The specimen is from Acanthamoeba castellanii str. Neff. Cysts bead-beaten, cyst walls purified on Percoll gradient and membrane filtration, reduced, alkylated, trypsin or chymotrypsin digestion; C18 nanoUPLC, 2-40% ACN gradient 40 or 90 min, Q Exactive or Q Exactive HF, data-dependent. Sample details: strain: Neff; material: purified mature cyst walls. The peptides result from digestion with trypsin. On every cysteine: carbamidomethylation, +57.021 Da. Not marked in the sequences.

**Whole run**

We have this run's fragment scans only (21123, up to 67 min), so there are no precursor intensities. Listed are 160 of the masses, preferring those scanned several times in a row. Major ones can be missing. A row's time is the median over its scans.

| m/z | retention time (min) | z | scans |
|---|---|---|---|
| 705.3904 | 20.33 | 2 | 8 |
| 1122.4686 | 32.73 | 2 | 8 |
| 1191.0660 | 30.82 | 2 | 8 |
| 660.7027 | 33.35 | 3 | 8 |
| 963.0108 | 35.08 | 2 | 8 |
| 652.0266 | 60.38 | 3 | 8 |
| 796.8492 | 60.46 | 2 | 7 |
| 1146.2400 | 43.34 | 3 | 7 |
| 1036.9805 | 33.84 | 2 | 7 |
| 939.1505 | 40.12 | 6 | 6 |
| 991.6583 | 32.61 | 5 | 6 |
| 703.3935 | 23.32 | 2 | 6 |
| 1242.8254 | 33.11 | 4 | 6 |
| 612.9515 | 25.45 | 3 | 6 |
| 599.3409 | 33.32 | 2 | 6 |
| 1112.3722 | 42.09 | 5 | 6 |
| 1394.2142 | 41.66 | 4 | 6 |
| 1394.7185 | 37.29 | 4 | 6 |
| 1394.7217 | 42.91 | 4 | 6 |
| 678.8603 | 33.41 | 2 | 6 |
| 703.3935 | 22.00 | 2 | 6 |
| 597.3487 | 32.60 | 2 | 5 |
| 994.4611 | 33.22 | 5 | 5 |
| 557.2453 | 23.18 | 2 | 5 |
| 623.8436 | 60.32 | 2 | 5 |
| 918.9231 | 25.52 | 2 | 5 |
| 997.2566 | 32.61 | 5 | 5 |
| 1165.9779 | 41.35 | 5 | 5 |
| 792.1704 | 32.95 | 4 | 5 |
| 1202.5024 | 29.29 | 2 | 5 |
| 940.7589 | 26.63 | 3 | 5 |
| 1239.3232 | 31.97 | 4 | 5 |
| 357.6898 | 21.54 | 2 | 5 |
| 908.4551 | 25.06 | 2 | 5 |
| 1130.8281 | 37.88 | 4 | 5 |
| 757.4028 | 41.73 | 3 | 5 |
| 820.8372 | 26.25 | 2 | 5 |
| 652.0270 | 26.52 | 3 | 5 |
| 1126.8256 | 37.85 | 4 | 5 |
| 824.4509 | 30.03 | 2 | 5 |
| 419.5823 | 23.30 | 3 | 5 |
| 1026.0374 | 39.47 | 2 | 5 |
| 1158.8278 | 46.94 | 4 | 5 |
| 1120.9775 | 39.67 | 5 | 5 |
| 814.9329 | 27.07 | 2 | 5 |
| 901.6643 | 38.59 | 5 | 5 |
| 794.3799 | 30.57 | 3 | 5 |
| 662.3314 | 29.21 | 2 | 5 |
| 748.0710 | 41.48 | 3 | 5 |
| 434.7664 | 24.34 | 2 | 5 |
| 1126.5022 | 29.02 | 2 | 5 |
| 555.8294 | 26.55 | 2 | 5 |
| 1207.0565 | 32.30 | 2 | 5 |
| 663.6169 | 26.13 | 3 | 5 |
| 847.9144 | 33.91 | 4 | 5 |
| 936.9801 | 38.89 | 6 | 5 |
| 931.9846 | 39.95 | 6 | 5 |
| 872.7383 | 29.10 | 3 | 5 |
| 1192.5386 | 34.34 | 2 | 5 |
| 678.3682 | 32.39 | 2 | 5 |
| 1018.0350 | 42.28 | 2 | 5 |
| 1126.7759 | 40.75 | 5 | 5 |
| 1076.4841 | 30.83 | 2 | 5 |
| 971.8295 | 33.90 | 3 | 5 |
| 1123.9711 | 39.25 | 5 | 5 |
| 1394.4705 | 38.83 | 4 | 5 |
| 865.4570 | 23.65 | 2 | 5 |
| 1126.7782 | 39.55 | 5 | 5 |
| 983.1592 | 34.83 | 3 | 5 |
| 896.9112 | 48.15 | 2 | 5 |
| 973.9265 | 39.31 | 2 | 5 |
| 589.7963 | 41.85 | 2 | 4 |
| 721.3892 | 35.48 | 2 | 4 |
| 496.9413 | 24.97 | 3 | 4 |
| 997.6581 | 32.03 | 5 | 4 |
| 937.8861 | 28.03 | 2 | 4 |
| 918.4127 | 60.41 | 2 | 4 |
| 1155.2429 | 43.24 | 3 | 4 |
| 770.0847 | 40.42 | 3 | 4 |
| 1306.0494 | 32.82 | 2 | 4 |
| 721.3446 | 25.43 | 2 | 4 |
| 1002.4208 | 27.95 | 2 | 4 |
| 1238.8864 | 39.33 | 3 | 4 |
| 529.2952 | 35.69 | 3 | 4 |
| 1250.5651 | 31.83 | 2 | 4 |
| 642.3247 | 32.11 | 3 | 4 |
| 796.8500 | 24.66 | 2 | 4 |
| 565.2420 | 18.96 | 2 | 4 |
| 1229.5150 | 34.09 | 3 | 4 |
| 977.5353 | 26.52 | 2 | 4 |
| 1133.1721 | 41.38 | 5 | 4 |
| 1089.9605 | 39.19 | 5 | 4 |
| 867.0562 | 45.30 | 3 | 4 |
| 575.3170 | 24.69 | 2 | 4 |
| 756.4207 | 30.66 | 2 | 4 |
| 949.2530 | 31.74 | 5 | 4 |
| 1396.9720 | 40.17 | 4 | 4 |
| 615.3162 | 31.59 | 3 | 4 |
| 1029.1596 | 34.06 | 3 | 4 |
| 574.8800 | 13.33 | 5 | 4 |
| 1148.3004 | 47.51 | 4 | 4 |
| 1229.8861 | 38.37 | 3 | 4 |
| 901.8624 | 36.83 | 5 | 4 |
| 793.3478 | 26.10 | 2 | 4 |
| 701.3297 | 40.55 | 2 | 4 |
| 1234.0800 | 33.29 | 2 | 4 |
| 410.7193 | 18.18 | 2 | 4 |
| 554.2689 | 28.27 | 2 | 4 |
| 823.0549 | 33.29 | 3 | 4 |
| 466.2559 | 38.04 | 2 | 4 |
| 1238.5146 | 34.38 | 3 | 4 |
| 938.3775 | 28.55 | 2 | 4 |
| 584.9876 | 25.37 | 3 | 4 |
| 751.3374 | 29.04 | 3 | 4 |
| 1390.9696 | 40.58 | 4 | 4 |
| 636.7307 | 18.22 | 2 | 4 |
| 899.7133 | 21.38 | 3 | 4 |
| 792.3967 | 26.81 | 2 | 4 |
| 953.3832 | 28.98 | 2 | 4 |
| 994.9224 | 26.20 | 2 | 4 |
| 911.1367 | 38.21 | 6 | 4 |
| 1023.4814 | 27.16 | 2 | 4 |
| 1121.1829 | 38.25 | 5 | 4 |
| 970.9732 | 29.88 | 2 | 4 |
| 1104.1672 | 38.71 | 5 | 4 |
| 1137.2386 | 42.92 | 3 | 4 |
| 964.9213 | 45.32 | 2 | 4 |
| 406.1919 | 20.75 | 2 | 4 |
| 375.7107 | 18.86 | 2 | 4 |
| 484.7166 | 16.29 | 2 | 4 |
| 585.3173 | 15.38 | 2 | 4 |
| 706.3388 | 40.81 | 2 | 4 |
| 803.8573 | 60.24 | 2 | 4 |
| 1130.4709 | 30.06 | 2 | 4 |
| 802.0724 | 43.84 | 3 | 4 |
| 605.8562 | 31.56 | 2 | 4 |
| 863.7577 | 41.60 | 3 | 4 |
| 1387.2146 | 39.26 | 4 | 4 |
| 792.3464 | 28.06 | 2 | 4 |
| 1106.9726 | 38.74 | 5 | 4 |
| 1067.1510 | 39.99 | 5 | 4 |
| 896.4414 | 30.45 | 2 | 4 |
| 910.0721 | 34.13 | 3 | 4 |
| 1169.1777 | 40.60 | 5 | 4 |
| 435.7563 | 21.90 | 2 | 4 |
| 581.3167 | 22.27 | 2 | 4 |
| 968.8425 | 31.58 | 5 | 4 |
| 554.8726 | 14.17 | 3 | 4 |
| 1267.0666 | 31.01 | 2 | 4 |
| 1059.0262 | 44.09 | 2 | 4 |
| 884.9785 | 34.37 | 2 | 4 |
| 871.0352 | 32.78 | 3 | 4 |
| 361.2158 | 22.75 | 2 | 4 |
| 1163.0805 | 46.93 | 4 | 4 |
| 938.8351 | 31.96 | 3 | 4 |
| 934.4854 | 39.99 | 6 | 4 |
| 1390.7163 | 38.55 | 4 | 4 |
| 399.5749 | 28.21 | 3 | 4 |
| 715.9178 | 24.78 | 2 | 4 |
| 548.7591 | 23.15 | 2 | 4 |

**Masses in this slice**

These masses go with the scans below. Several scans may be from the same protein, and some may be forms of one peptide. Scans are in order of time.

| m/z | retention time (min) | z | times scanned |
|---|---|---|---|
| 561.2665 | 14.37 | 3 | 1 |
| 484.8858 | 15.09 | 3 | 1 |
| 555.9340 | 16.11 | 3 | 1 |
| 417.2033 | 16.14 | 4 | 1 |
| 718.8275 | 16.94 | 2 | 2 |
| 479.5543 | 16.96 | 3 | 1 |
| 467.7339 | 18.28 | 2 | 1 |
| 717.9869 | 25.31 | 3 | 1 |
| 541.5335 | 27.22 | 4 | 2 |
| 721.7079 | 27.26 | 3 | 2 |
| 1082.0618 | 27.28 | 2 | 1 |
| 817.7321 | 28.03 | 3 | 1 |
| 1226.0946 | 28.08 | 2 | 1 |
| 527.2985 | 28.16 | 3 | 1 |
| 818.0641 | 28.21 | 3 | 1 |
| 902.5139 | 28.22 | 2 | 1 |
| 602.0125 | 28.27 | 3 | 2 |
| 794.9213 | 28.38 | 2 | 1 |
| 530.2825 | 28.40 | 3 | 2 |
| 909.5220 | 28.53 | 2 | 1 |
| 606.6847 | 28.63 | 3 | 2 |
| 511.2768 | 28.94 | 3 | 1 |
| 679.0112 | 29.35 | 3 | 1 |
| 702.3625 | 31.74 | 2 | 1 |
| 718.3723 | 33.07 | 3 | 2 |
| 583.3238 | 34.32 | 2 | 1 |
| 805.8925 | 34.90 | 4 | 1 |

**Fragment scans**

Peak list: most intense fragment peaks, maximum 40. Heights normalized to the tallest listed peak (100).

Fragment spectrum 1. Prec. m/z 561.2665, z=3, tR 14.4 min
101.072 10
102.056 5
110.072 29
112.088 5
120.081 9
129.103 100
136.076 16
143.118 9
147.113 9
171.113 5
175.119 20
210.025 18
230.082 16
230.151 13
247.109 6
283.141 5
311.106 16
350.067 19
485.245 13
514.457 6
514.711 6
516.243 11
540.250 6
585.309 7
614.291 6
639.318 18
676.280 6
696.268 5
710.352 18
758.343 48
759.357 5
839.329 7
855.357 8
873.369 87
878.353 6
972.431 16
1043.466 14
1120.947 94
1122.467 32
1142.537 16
Assigned peaks:
m/z 102.056: imm(E)
m/z 110.072: imm(H)
m/z 129.103: y1-H2O
m/z 136.076: imm(Y)
m/z 143.118: int. VA-CO
m/z 147.113: y1
m/z 171.113: int. VA
m/z 230.151: b2
m/z 247.109: int. M[Oxidation]V
m/z 311.106: int. YM[Oxidation]
m/z 485.245: y4
m/z 540.250: b4
m/z 614.291: y5
m/z 639.318: b5
m/z 710.352: b6
m/z 758.343: y7
m/z 855.357: y8-H2O
m/z 873.369: y8
m/z 972.431: y9
m/z 1043.466: y10
m/z 1142.537: y11
Best hit: TKYM[Oxidation]VAVDGSEHSNK
Posterior probability: 0.99
Competing matches: none
From: Universal stress domain containing protein (ACA1_399900, L8GID1)

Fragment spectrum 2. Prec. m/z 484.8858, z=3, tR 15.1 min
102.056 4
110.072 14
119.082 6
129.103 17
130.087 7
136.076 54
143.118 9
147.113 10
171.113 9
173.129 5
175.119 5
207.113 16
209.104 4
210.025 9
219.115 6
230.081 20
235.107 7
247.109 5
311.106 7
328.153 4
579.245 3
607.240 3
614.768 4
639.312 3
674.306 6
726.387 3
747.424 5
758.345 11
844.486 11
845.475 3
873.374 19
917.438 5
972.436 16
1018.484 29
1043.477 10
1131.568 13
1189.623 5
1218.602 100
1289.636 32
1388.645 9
Compared with scan 1, the neutral mass is about 229.14 Da lighter. Shared peaks include that scan's y1, y7, y8, y9 and y10. Shifted by that mass: scan 1's b4 to 311.106 (b2 here).
Assigned peaks:
m/z 102.056: imm(E)
m/z 110.072: imm(H)
m/z 129.103: y1-H2O
m/z 130.087: y1-NH3
m/z 136.076: imm(Y)
m/z 147.113: y1
m/z 247.109: b2-CH4SO
m/z 311.106: b2
m/z 758.345: y7
m/z 873.374: y8
m/z 972.436: y9
m/z 1043.477: y10
Best hit: YM[Oxidation]VAVDGSEHSNK
Posterior probability: 0.99
Competing matches: none
From: Universal stress domain containing protein (ACA1_399900, L8GID1)

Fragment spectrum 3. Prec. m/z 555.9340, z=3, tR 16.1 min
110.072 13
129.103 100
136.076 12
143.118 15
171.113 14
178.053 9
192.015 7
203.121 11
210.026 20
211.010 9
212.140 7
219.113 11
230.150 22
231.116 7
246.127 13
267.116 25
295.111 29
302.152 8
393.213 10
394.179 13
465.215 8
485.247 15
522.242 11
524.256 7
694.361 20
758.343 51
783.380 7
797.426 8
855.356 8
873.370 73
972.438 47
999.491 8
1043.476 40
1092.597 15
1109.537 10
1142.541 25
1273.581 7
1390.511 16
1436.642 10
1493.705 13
Relative to scan 1, this peptide measures about 16.00 Da lighter. Recurring here: that scan's b2, y4, y7, y8, y9, y10 and y11. Moved by the same mass: that scan's b4 to 524.256, b6 to 694.361.
Assigned peaks:
m/z 110.072: imm(H)
m/z 129.103: y1-H2O
m/z 136.076: imm(Y)
m/z 143.118: int. VA-CO
m/z 171.113: int. VA
m/z 203.121: int. MV-CO
m/z 212.140: b2-H2O
m/z 230.150: b2
m/z 231.116: int. MV
m/z 267.116: int. YM-CO
m/z 295.111: int. YM
m/z 302.152: int. MVA
m/z 393.213: b3
m/z 394.179: int. YMV
m/z 465.215: int. YMVA
m/z 485.247: y4
m/z 522.242: y10++
m/z 524.256: b4
m/z 694.361: b6
m/z 758.343: y7
m/z 855.356: y8-H2O
m/z 873.370: y8
m/z 972.438: y9
m/z 1043.476: y10
m/z 1142.541: y11
m/z 1273.581: y12
m/z 1436.642: y13
Best hit: TKYMVAVDGSEHSNK
Posterior probability: 0.99
Competing matches: none
From: Universal stress domain containing protein (ACA1_399900, L8GID1)

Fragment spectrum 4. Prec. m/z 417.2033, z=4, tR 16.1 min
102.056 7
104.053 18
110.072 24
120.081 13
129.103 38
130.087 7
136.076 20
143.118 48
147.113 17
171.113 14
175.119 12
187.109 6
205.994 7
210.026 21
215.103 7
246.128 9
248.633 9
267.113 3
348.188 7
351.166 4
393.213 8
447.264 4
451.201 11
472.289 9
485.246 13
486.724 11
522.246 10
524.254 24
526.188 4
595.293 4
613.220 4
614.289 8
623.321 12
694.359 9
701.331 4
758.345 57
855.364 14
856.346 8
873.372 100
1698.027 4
Same neutral mass as scan 3, in a different charge state and at about the same time. Shared peaks include that scan's b3, b4, b6, y4, y7, y8 and y10++.
Assigned peaks:
m/z 102.056: imm(E)
m/z 104.053: imm(M)
m/z 110.072: imm(H)
m/z 129.103: y1-H2O
m/z 130.087: y1-NH3
m/z 136.076: imm(Y)
m/z 143.118: int. VA-CO
m/z 147.113: y1
m/z 171.113: int. VA
m/z 187.109: int. VD-CO
m/z 215.103: int. VD
m/z 348.188: y3
m/z 351.166: y6++
m/z 393.213: b3
m/z 485.246: y4
m/z 486.724: y9++
m/z 522.246: y10++
m/z 524.254: b4
m/z 614.289: y5
m/z 623.321: b5
m/z 694.359: b6
m/z 701.331: y6
m/z 758.345: y7
m/z 855.364: y8-H2O
m/z 856.346: y8-NH3
m/z 873.372: y8
Best hit: TKYMVAVDGSEHSNK
Posterior probability: 0.99
Competing matches: none
From: Universal stress domain containing protein (ACA1_399900, L8GID1)

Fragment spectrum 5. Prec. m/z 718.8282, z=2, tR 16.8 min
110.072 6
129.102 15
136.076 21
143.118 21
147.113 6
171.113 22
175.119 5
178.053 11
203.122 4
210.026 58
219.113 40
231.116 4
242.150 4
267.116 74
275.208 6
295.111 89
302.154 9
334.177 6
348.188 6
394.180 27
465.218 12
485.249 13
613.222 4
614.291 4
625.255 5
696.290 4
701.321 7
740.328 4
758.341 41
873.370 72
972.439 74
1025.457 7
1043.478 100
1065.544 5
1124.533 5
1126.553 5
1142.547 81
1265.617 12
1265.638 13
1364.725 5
Relative to scan 2, the neutral mass is about 15.99 Da lighter. Shared peaks include scan 2's y1, y7, y8, y9 and y10. Shifted by that mass: that scan's b2 to 295.111.
Assigned peaks:
m/z 110.072: imm(H)
m/z 129.102: y1-H2O
m/z 136.076: imm(Y)
m/z 143.118: int. VA-CO
m/z 147.113: y1
m/z 171.113: int. VA
m/z 203.122: int. MV-CO
m/z 231.116: int. MV
m/z 267.116: a2
m/z 295.111: b2
m/z 302.154: int. MVA
m/z 348.188: y3
m/z 394.180: b3
m/z 465.218: b4
m/z 485.249: y4
m/z 614.291: y5
m/z 701.321: y6
m/z 740.328: y7-H2O
m/z 758.341: y7
m/z 873.370: y8
m/z 972.439: y9
m/z 1025.457: y10-H2O
m/z 1043.478: y10
m/z 1124.533: y11-H2O
m/z 1142.547: y11
Best hit: YMVAVDGSEHSNK
Posterior probability: 0.99
Competing matches: none
From: Universal stress domain containing protein (ACA1_399900, L8GID1)

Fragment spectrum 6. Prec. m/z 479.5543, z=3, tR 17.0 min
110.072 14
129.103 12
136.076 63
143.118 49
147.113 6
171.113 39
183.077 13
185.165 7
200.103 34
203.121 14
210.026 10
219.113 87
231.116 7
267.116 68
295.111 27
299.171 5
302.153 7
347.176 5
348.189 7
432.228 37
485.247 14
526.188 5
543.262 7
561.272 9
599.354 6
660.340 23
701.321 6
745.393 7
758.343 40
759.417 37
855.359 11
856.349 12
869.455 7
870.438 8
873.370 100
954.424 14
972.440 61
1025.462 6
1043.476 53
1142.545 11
Same neutral mass as scan 5, at another charge and at about the same time. The peaks in common include scan 5's y3, y4, y6, y7, y8, y9, y10 and y11.
Assigned peaks:
m/z 110.072: imm(H)
m/z 129.103: y1-H2O
m/z 136.076: imm(Y)
m/z 143.118: int. VA-CO
m/z 147.113: y1
m/z 171.113: int. VA
m/z 203.121: int. MV-CO
m/z 231.116: int. MV
m/z 267.116: a2
m/z 295.111: b2
m/z 302.153: int. MVA
m/z 348.189: y3
m/z 485.247: y4
m/z 701.321: y6
m/z 758.343: y7
m/z 855.359: y8-H2O
m/z 856.349: y8-NH3
m/z 873.370: y8
m/z 954.424: y9-H2O
m/z 972.440: y9
m/z 1025.462: y10-H2O
m/z 1043.476: y10
m/z 1142.545: y11
Best hit: YMVAVDGSEHSNK
Posterior probability: 0.99
Competing matches: none
From: Universal stress domain containing protein (ACA1_399900, L8GID1)

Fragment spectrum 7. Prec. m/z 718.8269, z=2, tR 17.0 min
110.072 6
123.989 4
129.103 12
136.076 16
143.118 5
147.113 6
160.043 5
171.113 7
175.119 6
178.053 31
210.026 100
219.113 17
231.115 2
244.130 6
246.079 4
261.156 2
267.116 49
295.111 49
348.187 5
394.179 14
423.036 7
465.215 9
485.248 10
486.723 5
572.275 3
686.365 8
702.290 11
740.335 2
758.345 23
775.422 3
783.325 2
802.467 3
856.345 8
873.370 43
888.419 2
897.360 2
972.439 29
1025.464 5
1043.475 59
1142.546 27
The same neutral mass as scan 6, in a different charge state and at about the same time. Recurring here: scan 6's y1, y3, y4, y7, y8, y9, y10 and y11.
Assigned peaks:
m/z 110.072: imm(H)
m/z 129.103: y1-H2O
m/z 136.076: imm(Y)
m/z 143.118: int. VA-CO
m/z 147.113: y1
m/z 171.113: int. VA
m/z 231.115: int. MV
m/z 244.130: y2-NH3
m/z 261.156: y2
m/z 267.116: a2
m/z 295.111: b2
m/z 348.187: y3
m/z 394.179: b3
m/z 465.215: b4
m/z 485.248: y4
m/z 486.723: y9++
m/z 740.335: y7-H2O
m/z 758.345: y7
m/z 856.345: y8-NH3
m/z 873.370: y8
m/z 972.439: y9
m/z 1025.464: y10-H2O
m/z 1043.475: y10
m/z 1142.546: y11
Best hit: YMVAVDGSEHSNK
Posterior probability: 0.99
Competing matches: none
From: Universal stress domain containing protein (ACA1_399900, L8GID1)

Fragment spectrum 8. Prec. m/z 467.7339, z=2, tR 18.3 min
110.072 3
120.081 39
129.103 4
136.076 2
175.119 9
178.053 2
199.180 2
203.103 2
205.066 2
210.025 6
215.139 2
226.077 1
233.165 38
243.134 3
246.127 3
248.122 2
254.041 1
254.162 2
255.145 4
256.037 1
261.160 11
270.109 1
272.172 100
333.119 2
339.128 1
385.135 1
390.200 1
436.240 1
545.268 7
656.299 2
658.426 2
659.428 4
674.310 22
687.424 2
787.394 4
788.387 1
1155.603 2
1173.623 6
Assigned peaks:
m/z 120.081: imm(F)
m/z 175.119: y1
m/z 215.139: int. LE-CO
m/z 233.165: a2
m/z 243.134: int. LE
m/z 254.162: y2-H2O
m/z 255.145: y2-NH3
m/z 261.160: b2
m/z 272.172: y2
m/z 390.200: b3
m/z 545.268: y5
m/z 656.299: y6-H2O
m/z 674.310: y6
m/z 787.394: y7
Best hit: FLESADPR
Posterior probability: 0.99
Competing matches: none
From: Universal stress domain containing protein (ACA1_399900, L8GID1)

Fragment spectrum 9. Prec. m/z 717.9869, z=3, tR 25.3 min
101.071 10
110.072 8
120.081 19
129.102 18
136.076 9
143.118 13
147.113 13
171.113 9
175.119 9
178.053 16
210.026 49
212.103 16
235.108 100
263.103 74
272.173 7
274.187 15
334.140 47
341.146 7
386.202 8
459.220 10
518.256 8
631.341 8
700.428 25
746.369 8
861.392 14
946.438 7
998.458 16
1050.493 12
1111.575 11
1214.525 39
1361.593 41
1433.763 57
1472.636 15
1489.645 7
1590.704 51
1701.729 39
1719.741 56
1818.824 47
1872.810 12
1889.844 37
Assigned peaks:
m/z 101.071: imm(Q)
m/z 110.072: imm(H)
m/z 120.081: imm(F)
m/z 129.102: y1-H2O
m/z 143.118: int. AV-CO
m/z 147.113: y1
m/z 171.113: int. AV
m/z 235.108: a2
m/z 263.103: b2
m/z 334.140: b3
m/z 386.202: y3-NH3
m/z 518.256: y4
m/z 631.341: y5
m/z 746.369: y6
m/z 861.392: y7
m/z 998.458: y8
m/z 1214.525: y10
m/z 1361.593: y11
m/z 1472.636: y12-NH3
m/z 1489.645: y12
m/z 1590.704: y13
m/z 1701.729: y14-H2O
m/z 1719.741: y14
m/z 1818.824: y15
m/z 1872.810: y16-NH3
m/z 1889.844: y16
Best hit: DFAVETQFSEHDDIDQQK
Posterior probability: 0.99
Competing matches: none
From: Coactosin (ACA1_035360, L8HCV2)

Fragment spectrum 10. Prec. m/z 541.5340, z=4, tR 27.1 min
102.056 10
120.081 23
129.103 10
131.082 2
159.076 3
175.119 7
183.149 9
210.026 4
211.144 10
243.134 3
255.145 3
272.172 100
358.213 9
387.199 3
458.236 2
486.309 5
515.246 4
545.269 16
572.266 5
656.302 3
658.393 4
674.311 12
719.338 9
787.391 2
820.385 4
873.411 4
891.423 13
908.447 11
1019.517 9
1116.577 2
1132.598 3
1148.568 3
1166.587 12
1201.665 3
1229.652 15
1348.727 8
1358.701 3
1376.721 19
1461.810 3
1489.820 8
Against scan 8, the neutral mass is about 1228.65 Da heavier. The peaks in common include scan 8's y1, y2, y5, y6 and y7. Shifted by that mass: scan 8's b2 to 1489.820 (b14 here).
Assigned peaks:
m/z 102.056: imm(E)
m/z 120.081: imm(F)
m/z 131.082: int. SA-CO
m/z 159.076: int. SA
m/z 175.119: y1
m/z 183.149: int. PL-CO
m/z 211.144: int. PL
m/z 243.134: int. LE
m/z 255.145: y2-NH3
m/z 272.172: y2
m/z 358.213: int. PLF
m/z 387.199: y3
m/z 458.236: y4
m/z 486.309: int. KPLF
m/z 515.246: b5
m/z 545.269: y5
m/z 572.266: b6
m/z 656.302: y6-H2O
m/z 674.311: y6
m/z 719.338: b7
m/z 787.391: y7
m/z 820.385: b8
m/z 873.411: b9-H2O
m/z 891.423: b9
m/z 1019.517: b10
m/z 1116.577: b11
m/z 1201.665: a12
m/z 1229.652: b12
m/z 1348.727: a13
m/z 1358.701: b13-H2O
m/z 1376.721: b13
m/z 1461.810: a14
m/z 1489.820: b14
Best hit: KAEADGFTAKPLFLESADPR
Posterior probability: 0.99
Competing matches: none
From: Universal stress domain containing protein (ACA1_399900, L8GID1)

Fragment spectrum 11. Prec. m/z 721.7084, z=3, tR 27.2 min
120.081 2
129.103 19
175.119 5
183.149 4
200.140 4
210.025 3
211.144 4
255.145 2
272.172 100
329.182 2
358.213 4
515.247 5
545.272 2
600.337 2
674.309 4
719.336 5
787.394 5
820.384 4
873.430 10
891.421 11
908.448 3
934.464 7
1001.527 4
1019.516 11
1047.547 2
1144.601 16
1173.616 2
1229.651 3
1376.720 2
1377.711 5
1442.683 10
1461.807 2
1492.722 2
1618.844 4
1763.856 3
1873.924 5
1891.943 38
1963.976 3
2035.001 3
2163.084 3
Same neutral mass as scan 10, in a different charge state and at about the same time. Recurring here: scan 10's b10, b12, b13, y1, y2, y5, y6 and y7.
Assigned peaks:
m/z 120.081: imm(F)
m/z 175.119: y1
m/z 183.149: int. PL-CO
m/z 200.140: b2
m/z 211.144: int. PL
m/z 255.145: y2-NH3
m/z 272.172: y2
m/z 329.182: b3
m/z 358.213: int. PLF
m/z 515.247: b5
m/z 545.272: y5
m/z 600.337: int. PLFLE
m/z 674.309: y6
m/z 719.336: b7
m/z 787.394: y7
m/z 820.384: b8
m/z 891.421: b9
m/z 934.464: y8
m/z 1019.516: b10
m/z 1047.547: y9
m/z 1144.601: y10
m/z 1229.651: b12
m/z 1376.720: b13
m/z 1618.844: b15
m/z 1873.924: b18-H2O
m/z 1891.943: b18
m/z 1963.976: y18
m/z 2035.001: y19
Best hit: KAEADGFTAKPLFLESADPR
Posterior probability: 0.99
Competing matches: none
From: Universal stress domain containing protein (ACA1_399900, L8GID1)

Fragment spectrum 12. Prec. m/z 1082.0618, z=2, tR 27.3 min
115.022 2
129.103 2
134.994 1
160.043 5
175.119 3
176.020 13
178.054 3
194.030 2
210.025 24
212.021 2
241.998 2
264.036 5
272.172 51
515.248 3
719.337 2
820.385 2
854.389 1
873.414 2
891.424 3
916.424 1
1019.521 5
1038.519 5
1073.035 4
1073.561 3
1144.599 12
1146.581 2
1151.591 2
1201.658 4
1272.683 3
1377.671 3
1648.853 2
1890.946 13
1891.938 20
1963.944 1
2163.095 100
Same neutral mass as scan 10, in a different charge state and at about the same time. Shared peaks include that scan's b5, b7, b8, b9, b10, y1 and y2.
Assigned peaks:
m/z 175.119: y1
m/z 272.172: y2
m/z 515.248: b5
m/z 719.337: b7
m/z 820.385: b8
m/z 873.414: b9-H2O
m/z 891.424: b9
m/z 1019.521: b10
m/z 1073.561: p-NH3++
m/z 1144.599: y10
m/z 1272.683: y11
m/z 1648.853: y15
m/z 1891.938: b18
Best hit: KAEADGFTAKPLFLESADPR
Posterior probability: 0.90
Competing matches: none
From: Universal stress domain containing protein (ACA1_399900, L8GID1)

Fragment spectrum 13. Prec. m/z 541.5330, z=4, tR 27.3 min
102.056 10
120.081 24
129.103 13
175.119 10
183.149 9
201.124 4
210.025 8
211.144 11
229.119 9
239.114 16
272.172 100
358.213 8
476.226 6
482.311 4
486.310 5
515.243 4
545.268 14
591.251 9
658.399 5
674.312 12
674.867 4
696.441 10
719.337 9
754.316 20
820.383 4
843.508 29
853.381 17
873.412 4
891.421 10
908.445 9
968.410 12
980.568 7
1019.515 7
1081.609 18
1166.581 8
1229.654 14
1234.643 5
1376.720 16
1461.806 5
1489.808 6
Same neutral mass as scan 11, at another charge and at about the same time. The peaks in common include that scan's b9, b10, b12, b13, y1, y2, y5 and y6.
Assigned peaks:
m/z 102.056: imm(E)
m/z 120.081: imm(F)
m/z 175.119: y1
m/z 183.149: int. PL-CO
m/z 211.144: int. PL
m/z 272.172: y2
m/z 358.213: int. PLF
m/z 486.310: int. KPLF
m/z 515.243: b5
m/z 545.268: y5
m/z 674.312: y6
m/z 719.337: b7
m/z 820.383: b8
m/z 873.412: b9-H2O
m/z 891.421: b9
m/z 1019.515: b10
m/z 1229.654: b12
m/z 1376.720: b13
m/z 1461.806: a14
m/z 1489.808: b14
Best hit: KAEADGFTAKPLFLESADPR
Posterior probability: 0.99
Competing matches: none
From: Universal stress domain containing protein (ACA1_399900, L8GID1)

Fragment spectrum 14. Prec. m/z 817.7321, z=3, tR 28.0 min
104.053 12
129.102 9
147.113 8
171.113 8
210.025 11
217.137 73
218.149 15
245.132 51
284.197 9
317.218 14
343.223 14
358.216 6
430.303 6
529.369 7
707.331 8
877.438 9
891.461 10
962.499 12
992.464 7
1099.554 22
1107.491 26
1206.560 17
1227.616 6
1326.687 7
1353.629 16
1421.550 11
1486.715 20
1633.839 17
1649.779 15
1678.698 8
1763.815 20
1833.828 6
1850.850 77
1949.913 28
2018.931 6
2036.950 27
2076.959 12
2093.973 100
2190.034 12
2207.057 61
Assigned peaks:
m/z 104.053: imm(M)
m/z 129.102: y1-H2O
m/z 147.113: y1
m/z 171.113: int. LG
m/z 217.137: a2
m/z 218.149: y2
m/z 245.132: b2
m/z 284.197: int. LLG
m/z 317.218: y3
m/z 358.216: b3
m/z 430.303: y4
m/z 529.369: y5
m/z 891.461: y8
m/z 962.499: y9
m/z 1099.554: y10
m/z 1107.491: b10-H2O
m/z 1206.560: b11-H2O
m/z 1227.616: y11
m/z 1326.687: y12
m/z 1486.715: y13
m/z 1649.779: y14
m/z 1763.815: y15
m/z 1833.828: y16-NH3
m/z 1850.850: y16
m/z 1949.913: y17
m/z 2018.931: y18-H2O
m/z 2036.950: y18
m/z 2076.959: y19-NH3
m/z 2093.973: y19
m/z 2190.034: y20-NH3
m/z 2207.057: y20
Best hit: MLLGSVSNYCVQHASCDVIVAK
Posterior probability: 0.99
Competing matches: none
From: Universal stress domain containing protein (ACA1_399900, L8GID1)

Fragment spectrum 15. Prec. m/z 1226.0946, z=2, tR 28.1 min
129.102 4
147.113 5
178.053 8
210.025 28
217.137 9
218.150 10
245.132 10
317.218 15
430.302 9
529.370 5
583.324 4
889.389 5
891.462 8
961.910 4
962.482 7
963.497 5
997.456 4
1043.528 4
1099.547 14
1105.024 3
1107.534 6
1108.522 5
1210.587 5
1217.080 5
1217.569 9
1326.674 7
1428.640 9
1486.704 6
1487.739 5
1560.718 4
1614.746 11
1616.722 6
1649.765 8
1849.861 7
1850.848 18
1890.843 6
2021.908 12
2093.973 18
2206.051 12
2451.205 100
Same neutral mass as scan 14, in a different charge state and at about the same time. Shared peaks include that scan's y8, y9, y10, y12, y13, y14, y16 and y19.
Assigned peaks:
m/z 129.102: y1-H2O
m/z 147.113: y1
m/z 217.137: a2
m/z 218.150: y2
m/z 245.132: b2
m/z 317.218: y3
m/z 430.302: y4
m/z 529.370: y5
m/z 583.324: b6-H2O
m/z 891.462: y8
m/z 961.910: b17++
m/z 962.482: y9
m/z 1099.547: y10
m/z 1108.522: b20-H2O++
m/z 1210.587: y11-NH3
m/z 1217.080: p-H2O++
m/z 1217.569: p-NH3++
m/z 1326.674: y12
m/z 1486.704: y13
m/z 1560.718: b14
m/z 1649.765: y14
m/z 1850.848: y16
m/z 2021.908: b18
m/z 2093.973: y19
Best hit: MLLGSVSNYCVQHASCDVIVAK
Posterior probability: 0.99
Competing matches: none
From: Universal stress domain containing protein (ACA1_399900, L8GID1)

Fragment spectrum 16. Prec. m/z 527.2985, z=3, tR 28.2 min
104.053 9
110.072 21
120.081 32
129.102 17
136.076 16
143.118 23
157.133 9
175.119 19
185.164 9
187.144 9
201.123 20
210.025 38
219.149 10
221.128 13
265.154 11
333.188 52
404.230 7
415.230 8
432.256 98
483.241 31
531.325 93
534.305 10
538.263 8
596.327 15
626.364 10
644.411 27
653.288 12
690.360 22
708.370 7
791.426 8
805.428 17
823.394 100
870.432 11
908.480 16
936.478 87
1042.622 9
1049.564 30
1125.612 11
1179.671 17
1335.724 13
Assigned peaks:
m/z 110.072: imm(H)
m/z 143.118: a2
m/z 175.119: y1
m/z 201.123: int. VT
m/z 333.188: y3
m/z 415.230: y4-NH3
m/z 432.256: y4
m/z 531.325: y5
m/z 538.263: b5
m/z 644.411: y6
m/z 690.360: b7-H2O
m/z 708.370: b7
m/z 823.394: b8
m/z 908.480: a9
m/z 936.478: b9
m/z 1042.622: y10
m/z 1049.564: b10
Best hit: AVTEHGIDILVVGTR
Posterior probability: 0.99
Competing matches: none
From: Universal stress domain containing protein (ACA1_399900, L8GID1)

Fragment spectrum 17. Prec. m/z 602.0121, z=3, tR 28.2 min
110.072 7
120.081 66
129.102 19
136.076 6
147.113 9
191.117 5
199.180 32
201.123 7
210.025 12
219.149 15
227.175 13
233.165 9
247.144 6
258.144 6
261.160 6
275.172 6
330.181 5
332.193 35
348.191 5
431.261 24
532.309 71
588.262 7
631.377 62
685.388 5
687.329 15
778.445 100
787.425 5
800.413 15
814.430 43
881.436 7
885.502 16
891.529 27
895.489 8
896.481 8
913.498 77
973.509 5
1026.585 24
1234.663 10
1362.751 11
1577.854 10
Assigned peaks:
m/z 120.081: imm(F)
m/z 129.102: y1-H2O
m/z 147.113: y1
m/z 199.180: a2
m/z 201.123: int. VT
m/z 219.149: int. FV-CO
m/z 227.175: b2
m/z 233.165: int. IF-CO
m/z 247.144: int. FV
m/z 258.144: y2-NH3
m/z 261.160: int. IF
m/z 275.172: y2
m/z 330.181: int. FVT-H2O
m/z 332.193: y3
m/z 348.191: int. FVT
m/z 431.261: y4
m/z 532.309: y5
m/z 631.377: y6
m/z 685.388: b6
m/z 778.445: y7
m/z 814.430: b7
m/z 885.502: a8
m/z 891.529: y8
m/z 895.489: b8-H2O
m/z 913.498: b8
m/z 1026.585: b9
m/z 1234.663: y11
m/z 1362.751: y12
m/z 1577.854: y14
Best hit: LLTNKDEVIFVTVGQK
Posterior probability: 0.99
Competing matches: none
From: Universal stress domain containing protein (ACA1_399900, L8GID1)

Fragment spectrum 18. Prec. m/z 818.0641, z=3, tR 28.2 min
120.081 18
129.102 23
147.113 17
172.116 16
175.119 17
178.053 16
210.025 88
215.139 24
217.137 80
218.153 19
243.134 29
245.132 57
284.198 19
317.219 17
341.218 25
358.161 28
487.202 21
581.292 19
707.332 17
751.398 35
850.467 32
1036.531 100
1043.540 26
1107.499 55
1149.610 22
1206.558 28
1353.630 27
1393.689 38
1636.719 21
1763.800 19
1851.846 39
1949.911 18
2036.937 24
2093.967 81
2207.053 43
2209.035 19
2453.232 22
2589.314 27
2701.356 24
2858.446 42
Assigned peaks:
m/z 129.102: y1-H2O
m/z 147.113: y1
m/z 217.137: a2
m/z 218.153: y2
m/z 245.132: b2
m/z 284.198: int. LLG
m/z 317.219: y3
m/z 1107.499: b10-H2O
m/z 1206.558: b11-H2O
m/z 1763.800: y15
m/z 1949.911: y17
m/z 2036.937: y18
m/z 2093.967: y19
m/z 2207.053: y20
Best hit: MLLGSVSNYCVQHASCDVIVAK isolated at M+1
Posterior probability: 0.45
Competing matches: MLLGSVSN[Deamidated]YCVQHASCDVIVAK, probability 0.25; MLLGSVSNYCVQ[Deamidated]HASCDVIVAK, probability 0.05
From: Universal stress domain containing protein (ACA1_399900, L8GID1), if the peptide is right

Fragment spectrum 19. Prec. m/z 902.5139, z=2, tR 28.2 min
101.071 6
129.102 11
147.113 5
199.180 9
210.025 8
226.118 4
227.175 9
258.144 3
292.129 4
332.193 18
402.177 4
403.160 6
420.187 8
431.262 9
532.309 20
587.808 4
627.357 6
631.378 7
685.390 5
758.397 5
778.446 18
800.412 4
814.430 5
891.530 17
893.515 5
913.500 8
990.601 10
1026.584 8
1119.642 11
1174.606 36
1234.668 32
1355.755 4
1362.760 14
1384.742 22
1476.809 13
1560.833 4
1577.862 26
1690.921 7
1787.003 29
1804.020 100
The same neutral mass as scan 17, at another charge and at about the same time. Shared peaks include that scan's y4, y5, y6, y7, y8, y11, y12 and y14.
Assigned peaks:
m/z 101.071: imm(Q)
m/z 129.102: y1-H2O
m/z 147.113: y1
m/z 199.180: a2
m/z 227.175: b2
m/z 258.144: y2-NH3
m/z 332.193: y3
m/z 431.262: y4
m/z 532.309: y5
m/z 631.378: y6
m/z 685.390: b6
m/z 778.446: y7
m/z 814.430: b7
m/z 891.530: y8
m/z 893.515: p-H2O++
m/z 913.500: b8
m/z 990.601: y9
m/z 1026.584: b9
m/z 1119.642: y10
m/z 1234.668: y11
m/z 1355.755: b12-H2O
m/z 1362.760: y12
m/z 1476.809: y13
m/z 1560.833: y14-NH3
m/z 1577.862: y14
m/z 1804.020: p
Best hit: LLTNKDEVIFVTVGQK
Posterior probability: 0.99
Competing matches: none
From: Universal stress domain containing protein (ACA1_399900, L8GID1)

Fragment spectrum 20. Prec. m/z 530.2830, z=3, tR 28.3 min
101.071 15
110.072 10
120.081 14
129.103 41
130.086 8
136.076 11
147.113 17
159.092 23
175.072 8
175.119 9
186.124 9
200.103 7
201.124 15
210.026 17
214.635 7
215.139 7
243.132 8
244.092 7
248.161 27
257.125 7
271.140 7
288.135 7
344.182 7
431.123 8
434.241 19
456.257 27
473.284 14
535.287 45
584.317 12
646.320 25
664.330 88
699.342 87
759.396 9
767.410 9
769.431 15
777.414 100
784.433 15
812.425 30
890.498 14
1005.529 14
Assigned peaks:
m/z 101.071: imm(Q)
m/z 129.103: y1-H2O
m/z 130.086: y1-NH3
m/z 147.113: y1
m/z 159.092: imm(W)
m/z 186.124: b2
m/z 200.103: int. AQ
m/z 215.139: int. LE-CO
m/z 243.132: int. LE
m/z 244.092: int. QD
m/z 248.161: y2
m/z 271.140: int. AAQ
m/z 288.135: int. TW
m/z 344.182: int. LET
m/z 434.241: y3
m/z 456.257: b6
m/z 535.287: y4
m/z 584.317: b7
m/z 646.320: y5-H2O
m/z 664.330: y5
m/z 699.342: b8
m/z 777.414: y6
m/z 784.433: a9
m/z 812.425: b9
m/z 890.498: y7
m/z 1005.529: y8
Best hit: GKGAAAQDLLETWTK
Posterior probability: 0.99
Competing matches: none
From: Universal stress domain containing protein (ACA1_399900, L8GID1)

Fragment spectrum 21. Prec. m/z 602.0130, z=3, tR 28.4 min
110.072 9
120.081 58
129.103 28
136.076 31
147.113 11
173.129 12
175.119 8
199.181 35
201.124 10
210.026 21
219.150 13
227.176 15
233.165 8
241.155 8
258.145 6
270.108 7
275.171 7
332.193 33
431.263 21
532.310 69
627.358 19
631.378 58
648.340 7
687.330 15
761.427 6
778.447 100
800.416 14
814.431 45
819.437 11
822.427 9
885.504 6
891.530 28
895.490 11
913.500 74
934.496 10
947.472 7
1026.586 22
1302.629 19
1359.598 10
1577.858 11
The same precursor as scan 17 and at about the same time. The peaks in common include scan 17's y2, y3, y4, y5, y6, y7, y8 and y14.
Assigned peaks:
m/z 120.081: imm(F)
m/z 129.103: y1-H2O
m/z 147.113: y1
m/z 173.129: int. VT-CO
m/z 199.181: a2
m/z 201.124: int. VT
m/z 227.176: b2
m/z 258.145: y2-NH3
m/z 275.171: y2
m/z 332.193: y3
m/z 431.263: y4
m/z 532.310: y5
m/z 631.378: y6
m/z 761.427: y7-NH3
m/z 778.447: y7
m/z 814.431: b7
m/z 885.504: a8
m/z 891.530: y8
m/z 895.490: b8-H2O
m/z 913.500: b8
m/z 1026.586: b9
m/z 1577.858: y14
Best hit: LLTNKDEVIFVTVGQK
Posterior probability: 0.99
Competing matches: none
From: Universal stress domain containing protein (ACA1_399900, L8GID1)

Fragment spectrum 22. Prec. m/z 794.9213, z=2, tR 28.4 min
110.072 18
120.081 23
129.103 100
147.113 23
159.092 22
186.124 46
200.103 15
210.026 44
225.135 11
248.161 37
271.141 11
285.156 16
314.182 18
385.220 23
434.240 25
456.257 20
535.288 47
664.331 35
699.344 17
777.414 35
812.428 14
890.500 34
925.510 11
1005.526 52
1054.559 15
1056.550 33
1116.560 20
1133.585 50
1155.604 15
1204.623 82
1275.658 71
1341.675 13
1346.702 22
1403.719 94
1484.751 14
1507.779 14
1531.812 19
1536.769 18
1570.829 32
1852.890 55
Same neutral mass as scan 20, at another charge and at about the same time. The peaks in common include that scan's y1, y2, y3, y4, y5, y6, y7 and y8.
Assigned peaks:
m/z 129.103: y1-H2O
m/z 147.113: y1
m/z 159.092: imm(W)
m/z 186.124: b2
m/z 200.103: int. AQ
m/z 225.135: b3-H2O
m/z 248.161: y2
m/z 271.141: int. AAQ
m/z 314.182: b4
m/z 385.220: b5
m/z 434.240: y3
m/z 456.257: b6
m/z 535.288: y4
m/z 664.331: y5
m/z 699.344: b8
m/z 777.414: y6
m/z 812.428: b9
m/z 890.500: y7
m/z 925.510: b10
m/z 1005.526: y8
m/z 1054.559: b11
m/z 1116.560: y9-NH3
m/z 1133.585: y9
m/z 1155.604: b12
m/z 1204.623: y10
m/z 1275.658: y11
m/z 1341.675: b13
m/z 1346.702: y12
m/z 1403.719: y13
m/z 1531.812: y14
Best hit: GKGAAAQDLLETWTK
Posterior probability: 0.99
Competing matches: none
From: Universal stress domain containing protein (ACA1_399900, L8GID1)

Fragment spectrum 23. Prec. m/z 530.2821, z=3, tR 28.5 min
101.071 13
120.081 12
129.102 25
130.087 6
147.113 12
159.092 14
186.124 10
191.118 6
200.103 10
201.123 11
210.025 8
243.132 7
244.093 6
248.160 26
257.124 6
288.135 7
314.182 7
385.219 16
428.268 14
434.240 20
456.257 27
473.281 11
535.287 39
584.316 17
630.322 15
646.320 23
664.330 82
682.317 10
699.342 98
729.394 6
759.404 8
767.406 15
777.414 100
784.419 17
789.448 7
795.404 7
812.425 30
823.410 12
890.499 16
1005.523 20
The same precursor as scan 20 and at about the same time. Shared peaks include scan 20's y1, y2, y3, y4, y5, y6, y7 and y8.
Assigned peaks:
m/z 101.071: imm(Q)
m/z 129.102: y1-H2O
m/z 130.087: y1-NH3
m/z 147.113: y1
m/z 159.092: imm(W)
m/z 186.124: b2
m/z 200.103: int. AQ
m/z 243.132: int. LE
m/z 244.093: int. QD
m/z 248.160: y2
m/z 288.135: int. TW
m/z 314.182: b4
m/z 385.219: b5
m/z 434.240: y3
m/z 456.257: b6
m/z 535.287: y4
m/z 584.316: b7
m/z 646.320: y5-H2O
m/z 664.330: y5
m/z 682.317: b8-NH3
m/z 699.342: b8
m/z 759.404: y6-H2O
m/z 777.414: y6
m/z 795.404: b9-NH3
m/z 812.425: b9
m/z 890.499: y7
m/z 1005.523: y8
Best hit: GKGAAAQDLLETWTK
Posterior probability: 0.99
Competing matches: none
From: Universal stress domain containing protein (ACA1_399900, L8GID1)

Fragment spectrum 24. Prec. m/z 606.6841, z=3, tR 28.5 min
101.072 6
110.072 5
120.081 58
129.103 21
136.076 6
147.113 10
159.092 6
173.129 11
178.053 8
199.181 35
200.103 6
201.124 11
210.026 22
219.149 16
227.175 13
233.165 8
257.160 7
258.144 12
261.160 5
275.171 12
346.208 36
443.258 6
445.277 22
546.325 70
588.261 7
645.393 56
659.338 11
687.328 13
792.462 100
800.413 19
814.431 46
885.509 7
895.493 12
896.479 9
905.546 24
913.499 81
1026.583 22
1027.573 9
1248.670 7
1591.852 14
Assigned peaks: nothing assigned
Best hit: none found

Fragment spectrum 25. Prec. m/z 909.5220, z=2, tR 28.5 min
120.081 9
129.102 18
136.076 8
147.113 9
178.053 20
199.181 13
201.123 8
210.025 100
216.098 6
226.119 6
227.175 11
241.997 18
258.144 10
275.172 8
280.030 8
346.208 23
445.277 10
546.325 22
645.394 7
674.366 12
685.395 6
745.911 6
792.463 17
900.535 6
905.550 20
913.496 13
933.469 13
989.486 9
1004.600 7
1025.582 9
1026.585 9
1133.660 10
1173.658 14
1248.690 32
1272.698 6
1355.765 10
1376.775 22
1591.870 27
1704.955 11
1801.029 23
Assigned peaks: nothing assigned
Best hit: not identified

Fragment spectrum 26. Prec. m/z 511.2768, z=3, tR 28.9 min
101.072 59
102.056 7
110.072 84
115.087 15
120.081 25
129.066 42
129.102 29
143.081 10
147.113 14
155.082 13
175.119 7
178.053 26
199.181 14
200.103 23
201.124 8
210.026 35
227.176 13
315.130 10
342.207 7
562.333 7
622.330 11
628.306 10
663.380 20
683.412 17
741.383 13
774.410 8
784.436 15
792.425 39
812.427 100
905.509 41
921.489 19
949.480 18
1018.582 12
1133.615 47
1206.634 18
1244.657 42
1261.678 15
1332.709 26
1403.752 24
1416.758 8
Assigned peaks:
m/z 101.072: a2
m/z 102.056: imm(E)
m/z 115.087: int. AA-CO
m/z 129.066: b2
m/z 129.102: y1-H2O
m/z 143.081: int. AA
m/z 147.113: y1
m/z 199.181: int. LL-CO
m/z 200.103: b3
m/z 227.176: int. LL
m/z 315.130: int. AQD
m/z 562.333: y4
m/z 663.380: y5
m/z 774.410: y6-H2O
m/z 792.425: y6
m/z 905.509: y7
m/z 1133.615: y9
m/z 1244.657: y10-NH3
m/z 1261.678: y10
m/z 1332.709: y11
m/z 1403.752: y12
Best hit: GAAAQDLLETWTKK
Posterior probability: 0.99
Competing matches: none
From: Universal stress domain containing protein (ACA1_399900, L8GID1)

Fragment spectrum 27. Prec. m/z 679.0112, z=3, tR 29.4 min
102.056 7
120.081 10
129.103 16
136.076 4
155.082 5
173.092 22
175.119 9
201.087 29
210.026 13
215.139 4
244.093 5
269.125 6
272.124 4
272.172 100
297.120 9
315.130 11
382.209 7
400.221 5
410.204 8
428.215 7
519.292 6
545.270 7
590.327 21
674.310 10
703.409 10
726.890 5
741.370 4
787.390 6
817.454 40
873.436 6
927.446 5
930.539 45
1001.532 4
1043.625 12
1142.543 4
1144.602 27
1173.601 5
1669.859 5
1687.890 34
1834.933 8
Compared with scan 13, this peptide measures about 128.09 Da lighter. Shared peaks include that scan's y1, y2, y5 and y6.
Assigned peaks:
m/z 102.056: imm(E)
m/z 120.081: imm(F)
m/z 173.092: a2
m/z 175.119: y1
m/z 201.087: b2
m/z 244.093: int. ADG
m/z 272.124: b3
m/z 272.172: y2
m/z 545.270: y5
m/z 674.310: y6
m/z 787.390: y7
m/z 1144.602: y10
m/z 1834.933: y17
Best hit: AEADGFTAKPLFLESADPR
Posterior probability: 0.90
Competing matches: none
From: Universal stress domain containing protein (ACA1_399900, L8GID1)

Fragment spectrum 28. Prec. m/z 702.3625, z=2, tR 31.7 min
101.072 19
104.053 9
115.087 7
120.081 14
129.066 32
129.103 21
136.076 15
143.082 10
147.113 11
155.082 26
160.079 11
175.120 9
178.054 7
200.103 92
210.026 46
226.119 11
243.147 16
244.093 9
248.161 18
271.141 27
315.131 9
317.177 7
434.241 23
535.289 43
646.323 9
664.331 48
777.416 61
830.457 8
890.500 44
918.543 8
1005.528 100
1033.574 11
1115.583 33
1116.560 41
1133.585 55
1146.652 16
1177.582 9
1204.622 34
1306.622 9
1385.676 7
Compared with scan 26, this peptide measures about 128.10 Da lighter. The peaks in common include scan 26's b2, b3 and y1. Moved by the same mass: that scan's y4 to 434.241 (y3 here), y5 to 535.289 (y4 here), y6 to 664.331 (y5 here), y7 to 777.416 (y6 here), y9 to 1005.528 (y8 here).
Assigned peaks:
m/z 101.072: a2
m/z 115.087: int. AA-CO
m/z 129.066: b2
m/z 129.103: y1-H2O
m/z 143.082: int. AA
m/z 147.113: y1
m/z 200.103: b3
m/z 243.147: a4
m/z 244.093: int. QD
m/z 248.161: y2
m/z 271.141: b4
m/z 315.131: int. AQD
m/z 434.241: y3
m/z 535.289: y4
m/z 646.323: y5-H2O
m/z 664.331: y5
m/z 777.416: y6
m/z 890.500: y7
m/z 1005.528: y8
m/z 1115.583: y9-H2O
m/z 1116.560: y9-NH3
m/z 1133.585: y9
m/z 1204.622: y10
Best hit: GAAAQDLLETWTK
Posterior probability: 0.99
Competing matches: none
From: Universal stress domain containing protein (ACA1_399900, L8GID1)

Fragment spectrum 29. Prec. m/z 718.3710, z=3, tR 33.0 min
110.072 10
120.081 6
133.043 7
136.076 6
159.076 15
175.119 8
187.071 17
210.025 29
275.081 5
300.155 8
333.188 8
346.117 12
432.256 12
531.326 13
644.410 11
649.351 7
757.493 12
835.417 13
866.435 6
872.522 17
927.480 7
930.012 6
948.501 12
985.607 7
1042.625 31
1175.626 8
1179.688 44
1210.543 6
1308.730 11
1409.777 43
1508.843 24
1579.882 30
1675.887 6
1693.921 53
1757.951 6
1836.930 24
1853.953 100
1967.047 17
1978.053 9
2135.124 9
Against scan 16, the neutral mass is about 573.22 Da heavier. The peaks in common include scan 16's y1, y3, y4, y5, y6 and y10.
Assigned peaks:
m/z 110.072: imm(H)
m/z 133.043: imm(C(cam))
m/z 159.076: a2
m/z 175.119: y1
m/z 187.071: b2
m/z 275.081: int. CN
m/z 300.155: b3
m/z 333.188: y3
m/z 346.117: int. CNA
m/z 432.256: y4
m/z 531.326: y5
m/z 644.410: y6
m/z 757.493: y7
m/z 872.522: y8
m/z 927.480: y17++
m/z 985.607: y9
m/z 1042.625: y10
m/z 1179.688: y11
m/z 1308.730: y12
m/z 1409.777: y13
m/z 1508.843: y14
m/z 1579.882: y15
m/z 1693.921: y16
m/z 1836.930: y17-NH3
m/z 1853.953: y17
m/z 1967.047: y18
Best hit: DAICNAVTEHGIDILVVGTR
Posterior probability: 0.99
Competing matches: none
From: Universal stress domain containing protein (ACA1_399900, L8GID1)

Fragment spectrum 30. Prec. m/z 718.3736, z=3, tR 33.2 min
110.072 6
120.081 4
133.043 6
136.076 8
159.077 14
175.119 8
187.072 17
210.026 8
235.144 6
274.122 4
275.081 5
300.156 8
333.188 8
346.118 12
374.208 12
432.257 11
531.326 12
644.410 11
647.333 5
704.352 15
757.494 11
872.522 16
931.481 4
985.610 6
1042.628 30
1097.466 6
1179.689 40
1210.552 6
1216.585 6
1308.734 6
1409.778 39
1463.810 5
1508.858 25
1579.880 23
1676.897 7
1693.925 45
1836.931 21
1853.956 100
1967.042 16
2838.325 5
The same precursor as scan 29 and at about the same time. Recurring here: scan 29's y11, y12, y13, y14, y15, y16, y17 and y18.
Assigned peaks:
m/z 110.072: imm(H)
m/z 133.043: imm(C(cam))
m/z 159.077: a2
m/z 175.119: y1
m/z 187.072: b2
m/z 274.122: int. IC
m/z 275.081: int. CN
m/z 300.156: b3
m/z 333.188: y3
m/z 346.118: int. CNA
m/z 432.257: y4
m/z 531.326: y5
m/z 644.410: y6
m/z 757.494: y7
m/z 872.522: y8
m/z 985.610: y9
m/z 1042.628: y10
m/z 1179.689: y11
m/z 1308.734: y12
m/z 1409.778: y13
m/z 1508.858: y14
m/z 1579.880: y15
m/z 1676.897: y16-NH3
m/z 1693.925: y16
m/z 1836.931: y17-NH3
m/z 1853.956: y17
m/z 1967.042: y18
Best hit: DAICNAVTEHGIDILVVGTR
Posterior probability: 0.99
Competing matches: none
From: Universal stress domain containing protein (ACA1_399900, L8GID1)

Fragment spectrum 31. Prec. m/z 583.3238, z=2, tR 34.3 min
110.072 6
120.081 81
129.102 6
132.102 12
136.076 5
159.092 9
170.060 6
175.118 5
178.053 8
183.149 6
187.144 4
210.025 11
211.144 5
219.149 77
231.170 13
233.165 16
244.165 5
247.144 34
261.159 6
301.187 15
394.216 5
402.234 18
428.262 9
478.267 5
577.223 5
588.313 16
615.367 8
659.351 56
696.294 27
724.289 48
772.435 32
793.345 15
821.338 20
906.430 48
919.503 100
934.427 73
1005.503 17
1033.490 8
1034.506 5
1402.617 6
Assigned peaks:
m/z 120.081: imm(F)
m/z 129.102: y1-H2O
m/z 159.092: imm(W)
m/z 219.149: a2
m/z 233.165: int. FI-CO
m/z 244.165: y2
m/z 247.144: b2
m/z 261.159: int. FI
m/z 301.187: y3
m/z 394.216: b3
m/z 402.234: y4
m/z 588.313: y5
m/z 659.351: y6
m/z 772.435: y7
m/z 919.503: y8
Best hit: FVFIAWTGPK
Posterior probability: 0.99
Competing matches: none
From: Coactosin (ACA1_035360, L8HCV2)

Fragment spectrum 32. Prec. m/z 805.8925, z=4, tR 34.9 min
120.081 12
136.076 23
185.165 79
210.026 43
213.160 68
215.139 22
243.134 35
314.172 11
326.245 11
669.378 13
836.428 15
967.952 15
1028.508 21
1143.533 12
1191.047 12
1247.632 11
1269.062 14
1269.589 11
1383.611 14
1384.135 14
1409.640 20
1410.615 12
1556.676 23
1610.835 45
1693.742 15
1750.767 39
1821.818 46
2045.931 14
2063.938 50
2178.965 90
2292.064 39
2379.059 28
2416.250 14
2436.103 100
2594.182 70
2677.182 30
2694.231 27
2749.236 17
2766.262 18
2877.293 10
Assigned peaks:
m/z 120.081: imm(F)
m/z 136.076: imm(Y)
m/z 185.165: a2
m/z 213.160: b2
m/z 215.139: int. LE-CO
m/z 243.134: int. LE
m/z 314.172: int. LEA
m/z 326.245: b3
m/z 669.378: y5
m/z 967.952: y16++
m/z 1028.508: y8
m/z 1143.533: y9
m/z 1269.062: y22++
m/z 1383.611: y25++
m/z 1409.640: y11
m/z 1556.676: y12
m/z 1693.742: y13
m/z 1750.767: y14
m/z 1821.818: y15
m/z 2045.931: y17-H2O
m/z 2063.938: y17
m/z 2178.965: y18
m/z 2292.064: y19
m/z 2379.059: y20
m/z 2436.103: y21
m/z 2594.182: y23
m/z 2677.182: y24-H2O
m/z 2749.236: y25-NH3
m/z 2766.262: y25
m/z 2877.293: y26-H2O
Best hit: IVLEATGTGSLDELAGHFHEDACQFAYLR
Posterior probability: 0.99
Competing matches: none
From: Coactosin (ACA1_035360, L8HCV2)

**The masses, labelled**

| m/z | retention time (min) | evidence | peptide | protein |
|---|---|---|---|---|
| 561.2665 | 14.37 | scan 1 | TKYM[Oxidation]VAVDGSEHSNK | Universal stress domain containing protein (L8GID1) |
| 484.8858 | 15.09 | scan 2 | YM[Oxidation]VAVDGSEHSNK | Universal stress domain containing protein (L8GID1) |
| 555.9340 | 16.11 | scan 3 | TKYMVAVDGSEHSNK | Universal stress domain containing protein (L8GID1) |
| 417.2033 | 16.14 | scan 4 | TKYMVAVDGSEHSNK | Universal stress domain containing protein (L8GID1) |
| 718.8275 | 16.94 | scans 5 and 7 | YMVAVDGSEHSNK | Universal stress domain containing protein (L8GID1) |
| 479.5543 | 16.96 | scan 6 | YMVAVDGSEHSNK | Universal stress domain containing protein (L8GID1) |
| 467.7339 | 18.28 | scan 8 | FLESADPR | Universal stress domain containing protein (L8GID1) |
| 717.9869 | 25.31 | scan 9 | DFAVETQFSEHDDIDQQK | Coactosin (L8HCV2) |
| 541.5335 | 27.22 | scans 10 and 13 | KAEADGFTAKPLFLESADPR | Universal stress domain containing protein (L8GID1) |
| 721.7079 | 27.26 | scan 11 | KAEADGFTAKPLFLESADPR | Universal stress domain containing protein (L8GID1) |
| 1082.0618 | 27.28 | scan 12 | KAEADGFTAKPLFLESADPR | Universal stress domain containing protein (L8GID1) |
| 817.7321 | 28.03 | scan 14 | MLLGSVSNYCVQHASCDVIVAK | Universal stress domain containing protein (L8GID1) |
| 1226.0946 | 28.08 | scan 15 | MLLGSVSNYCVQHASCDVIVAK | Universal stress domain containing protein (L8GID1) |
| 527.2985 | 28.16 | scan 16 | AVTEHGIDILVVGTR | Universal stress domain containing protein (L8GID1) |
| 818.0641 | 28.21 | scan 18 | MLLGSVSNYCVQHASCDVIVAK isolated at M+1 (only a guess) | Universal stress domain containing protein (L8GID1), if the peptide is right |
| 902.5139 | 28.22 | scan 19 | LLTNKDEVIFVTVGQK | Universal stress domain containing protein (L8GID1) |
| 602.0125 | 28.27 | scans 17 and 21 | LLTNKDEVIFVTVGQK | Universal stress domain containing protein (L8GID1) |
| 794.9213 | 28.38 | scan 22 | GKGAAAQDLLETWTK | Universal stress domain containing protein (L8GID1) |
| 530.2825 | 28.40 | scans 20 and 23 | GKGAAAQDLLETWTK | Universal stress domain containing protein (L8GID1) |
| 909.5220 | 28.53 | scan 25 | unknown | - |
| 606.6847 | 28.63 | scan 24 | unknown | - |
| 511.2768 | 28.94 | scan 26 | GAAAQDLLETWTKK | Universal stress domain containing protein (L8GID1) |
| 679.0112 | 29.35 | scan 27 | AEADGFTAKPLFLESADPR | Universal stress domain containing protein (L8GID1) |
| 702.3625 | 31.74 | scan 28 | GAAAQDLLETWTK | Universal stress domain containing protein (L8GID1) |
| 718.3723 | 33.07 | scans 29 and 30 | DAICNAVTEHGIDILVVGTR | Universal stress domain containing protein (L8GID1) |
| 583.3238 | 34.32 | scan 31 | FVFIAWTGPK | Coactosin (L8HCV2) |
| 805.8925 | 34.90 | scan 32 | IVLEATGTGSLDELAGHFHEDACQFAYLR | Coactosin (L8HCV2) |

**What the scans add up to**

- Scans 1, 2, 3, 4, 5, 6, 7, 8, 10, 11, 12, 13, 14, 15, 16, 17, 19, 20, 21, 22, 23, 26, 27, 28, 29 and 30: 12 peptides of Universal stress domain containing protein (ACA1_399900, L8GID1). These scans cover residues 2-16, 24-94 and 102-123 of its 123 residues. Scan 18 may belong here too.
- Scans 9, 31 and 32: 3 peptides of Coactosin (ACA1_035360, L8HCV2). These scans cover residues 23-51, 64-73 and 95-112 of its 131 residues.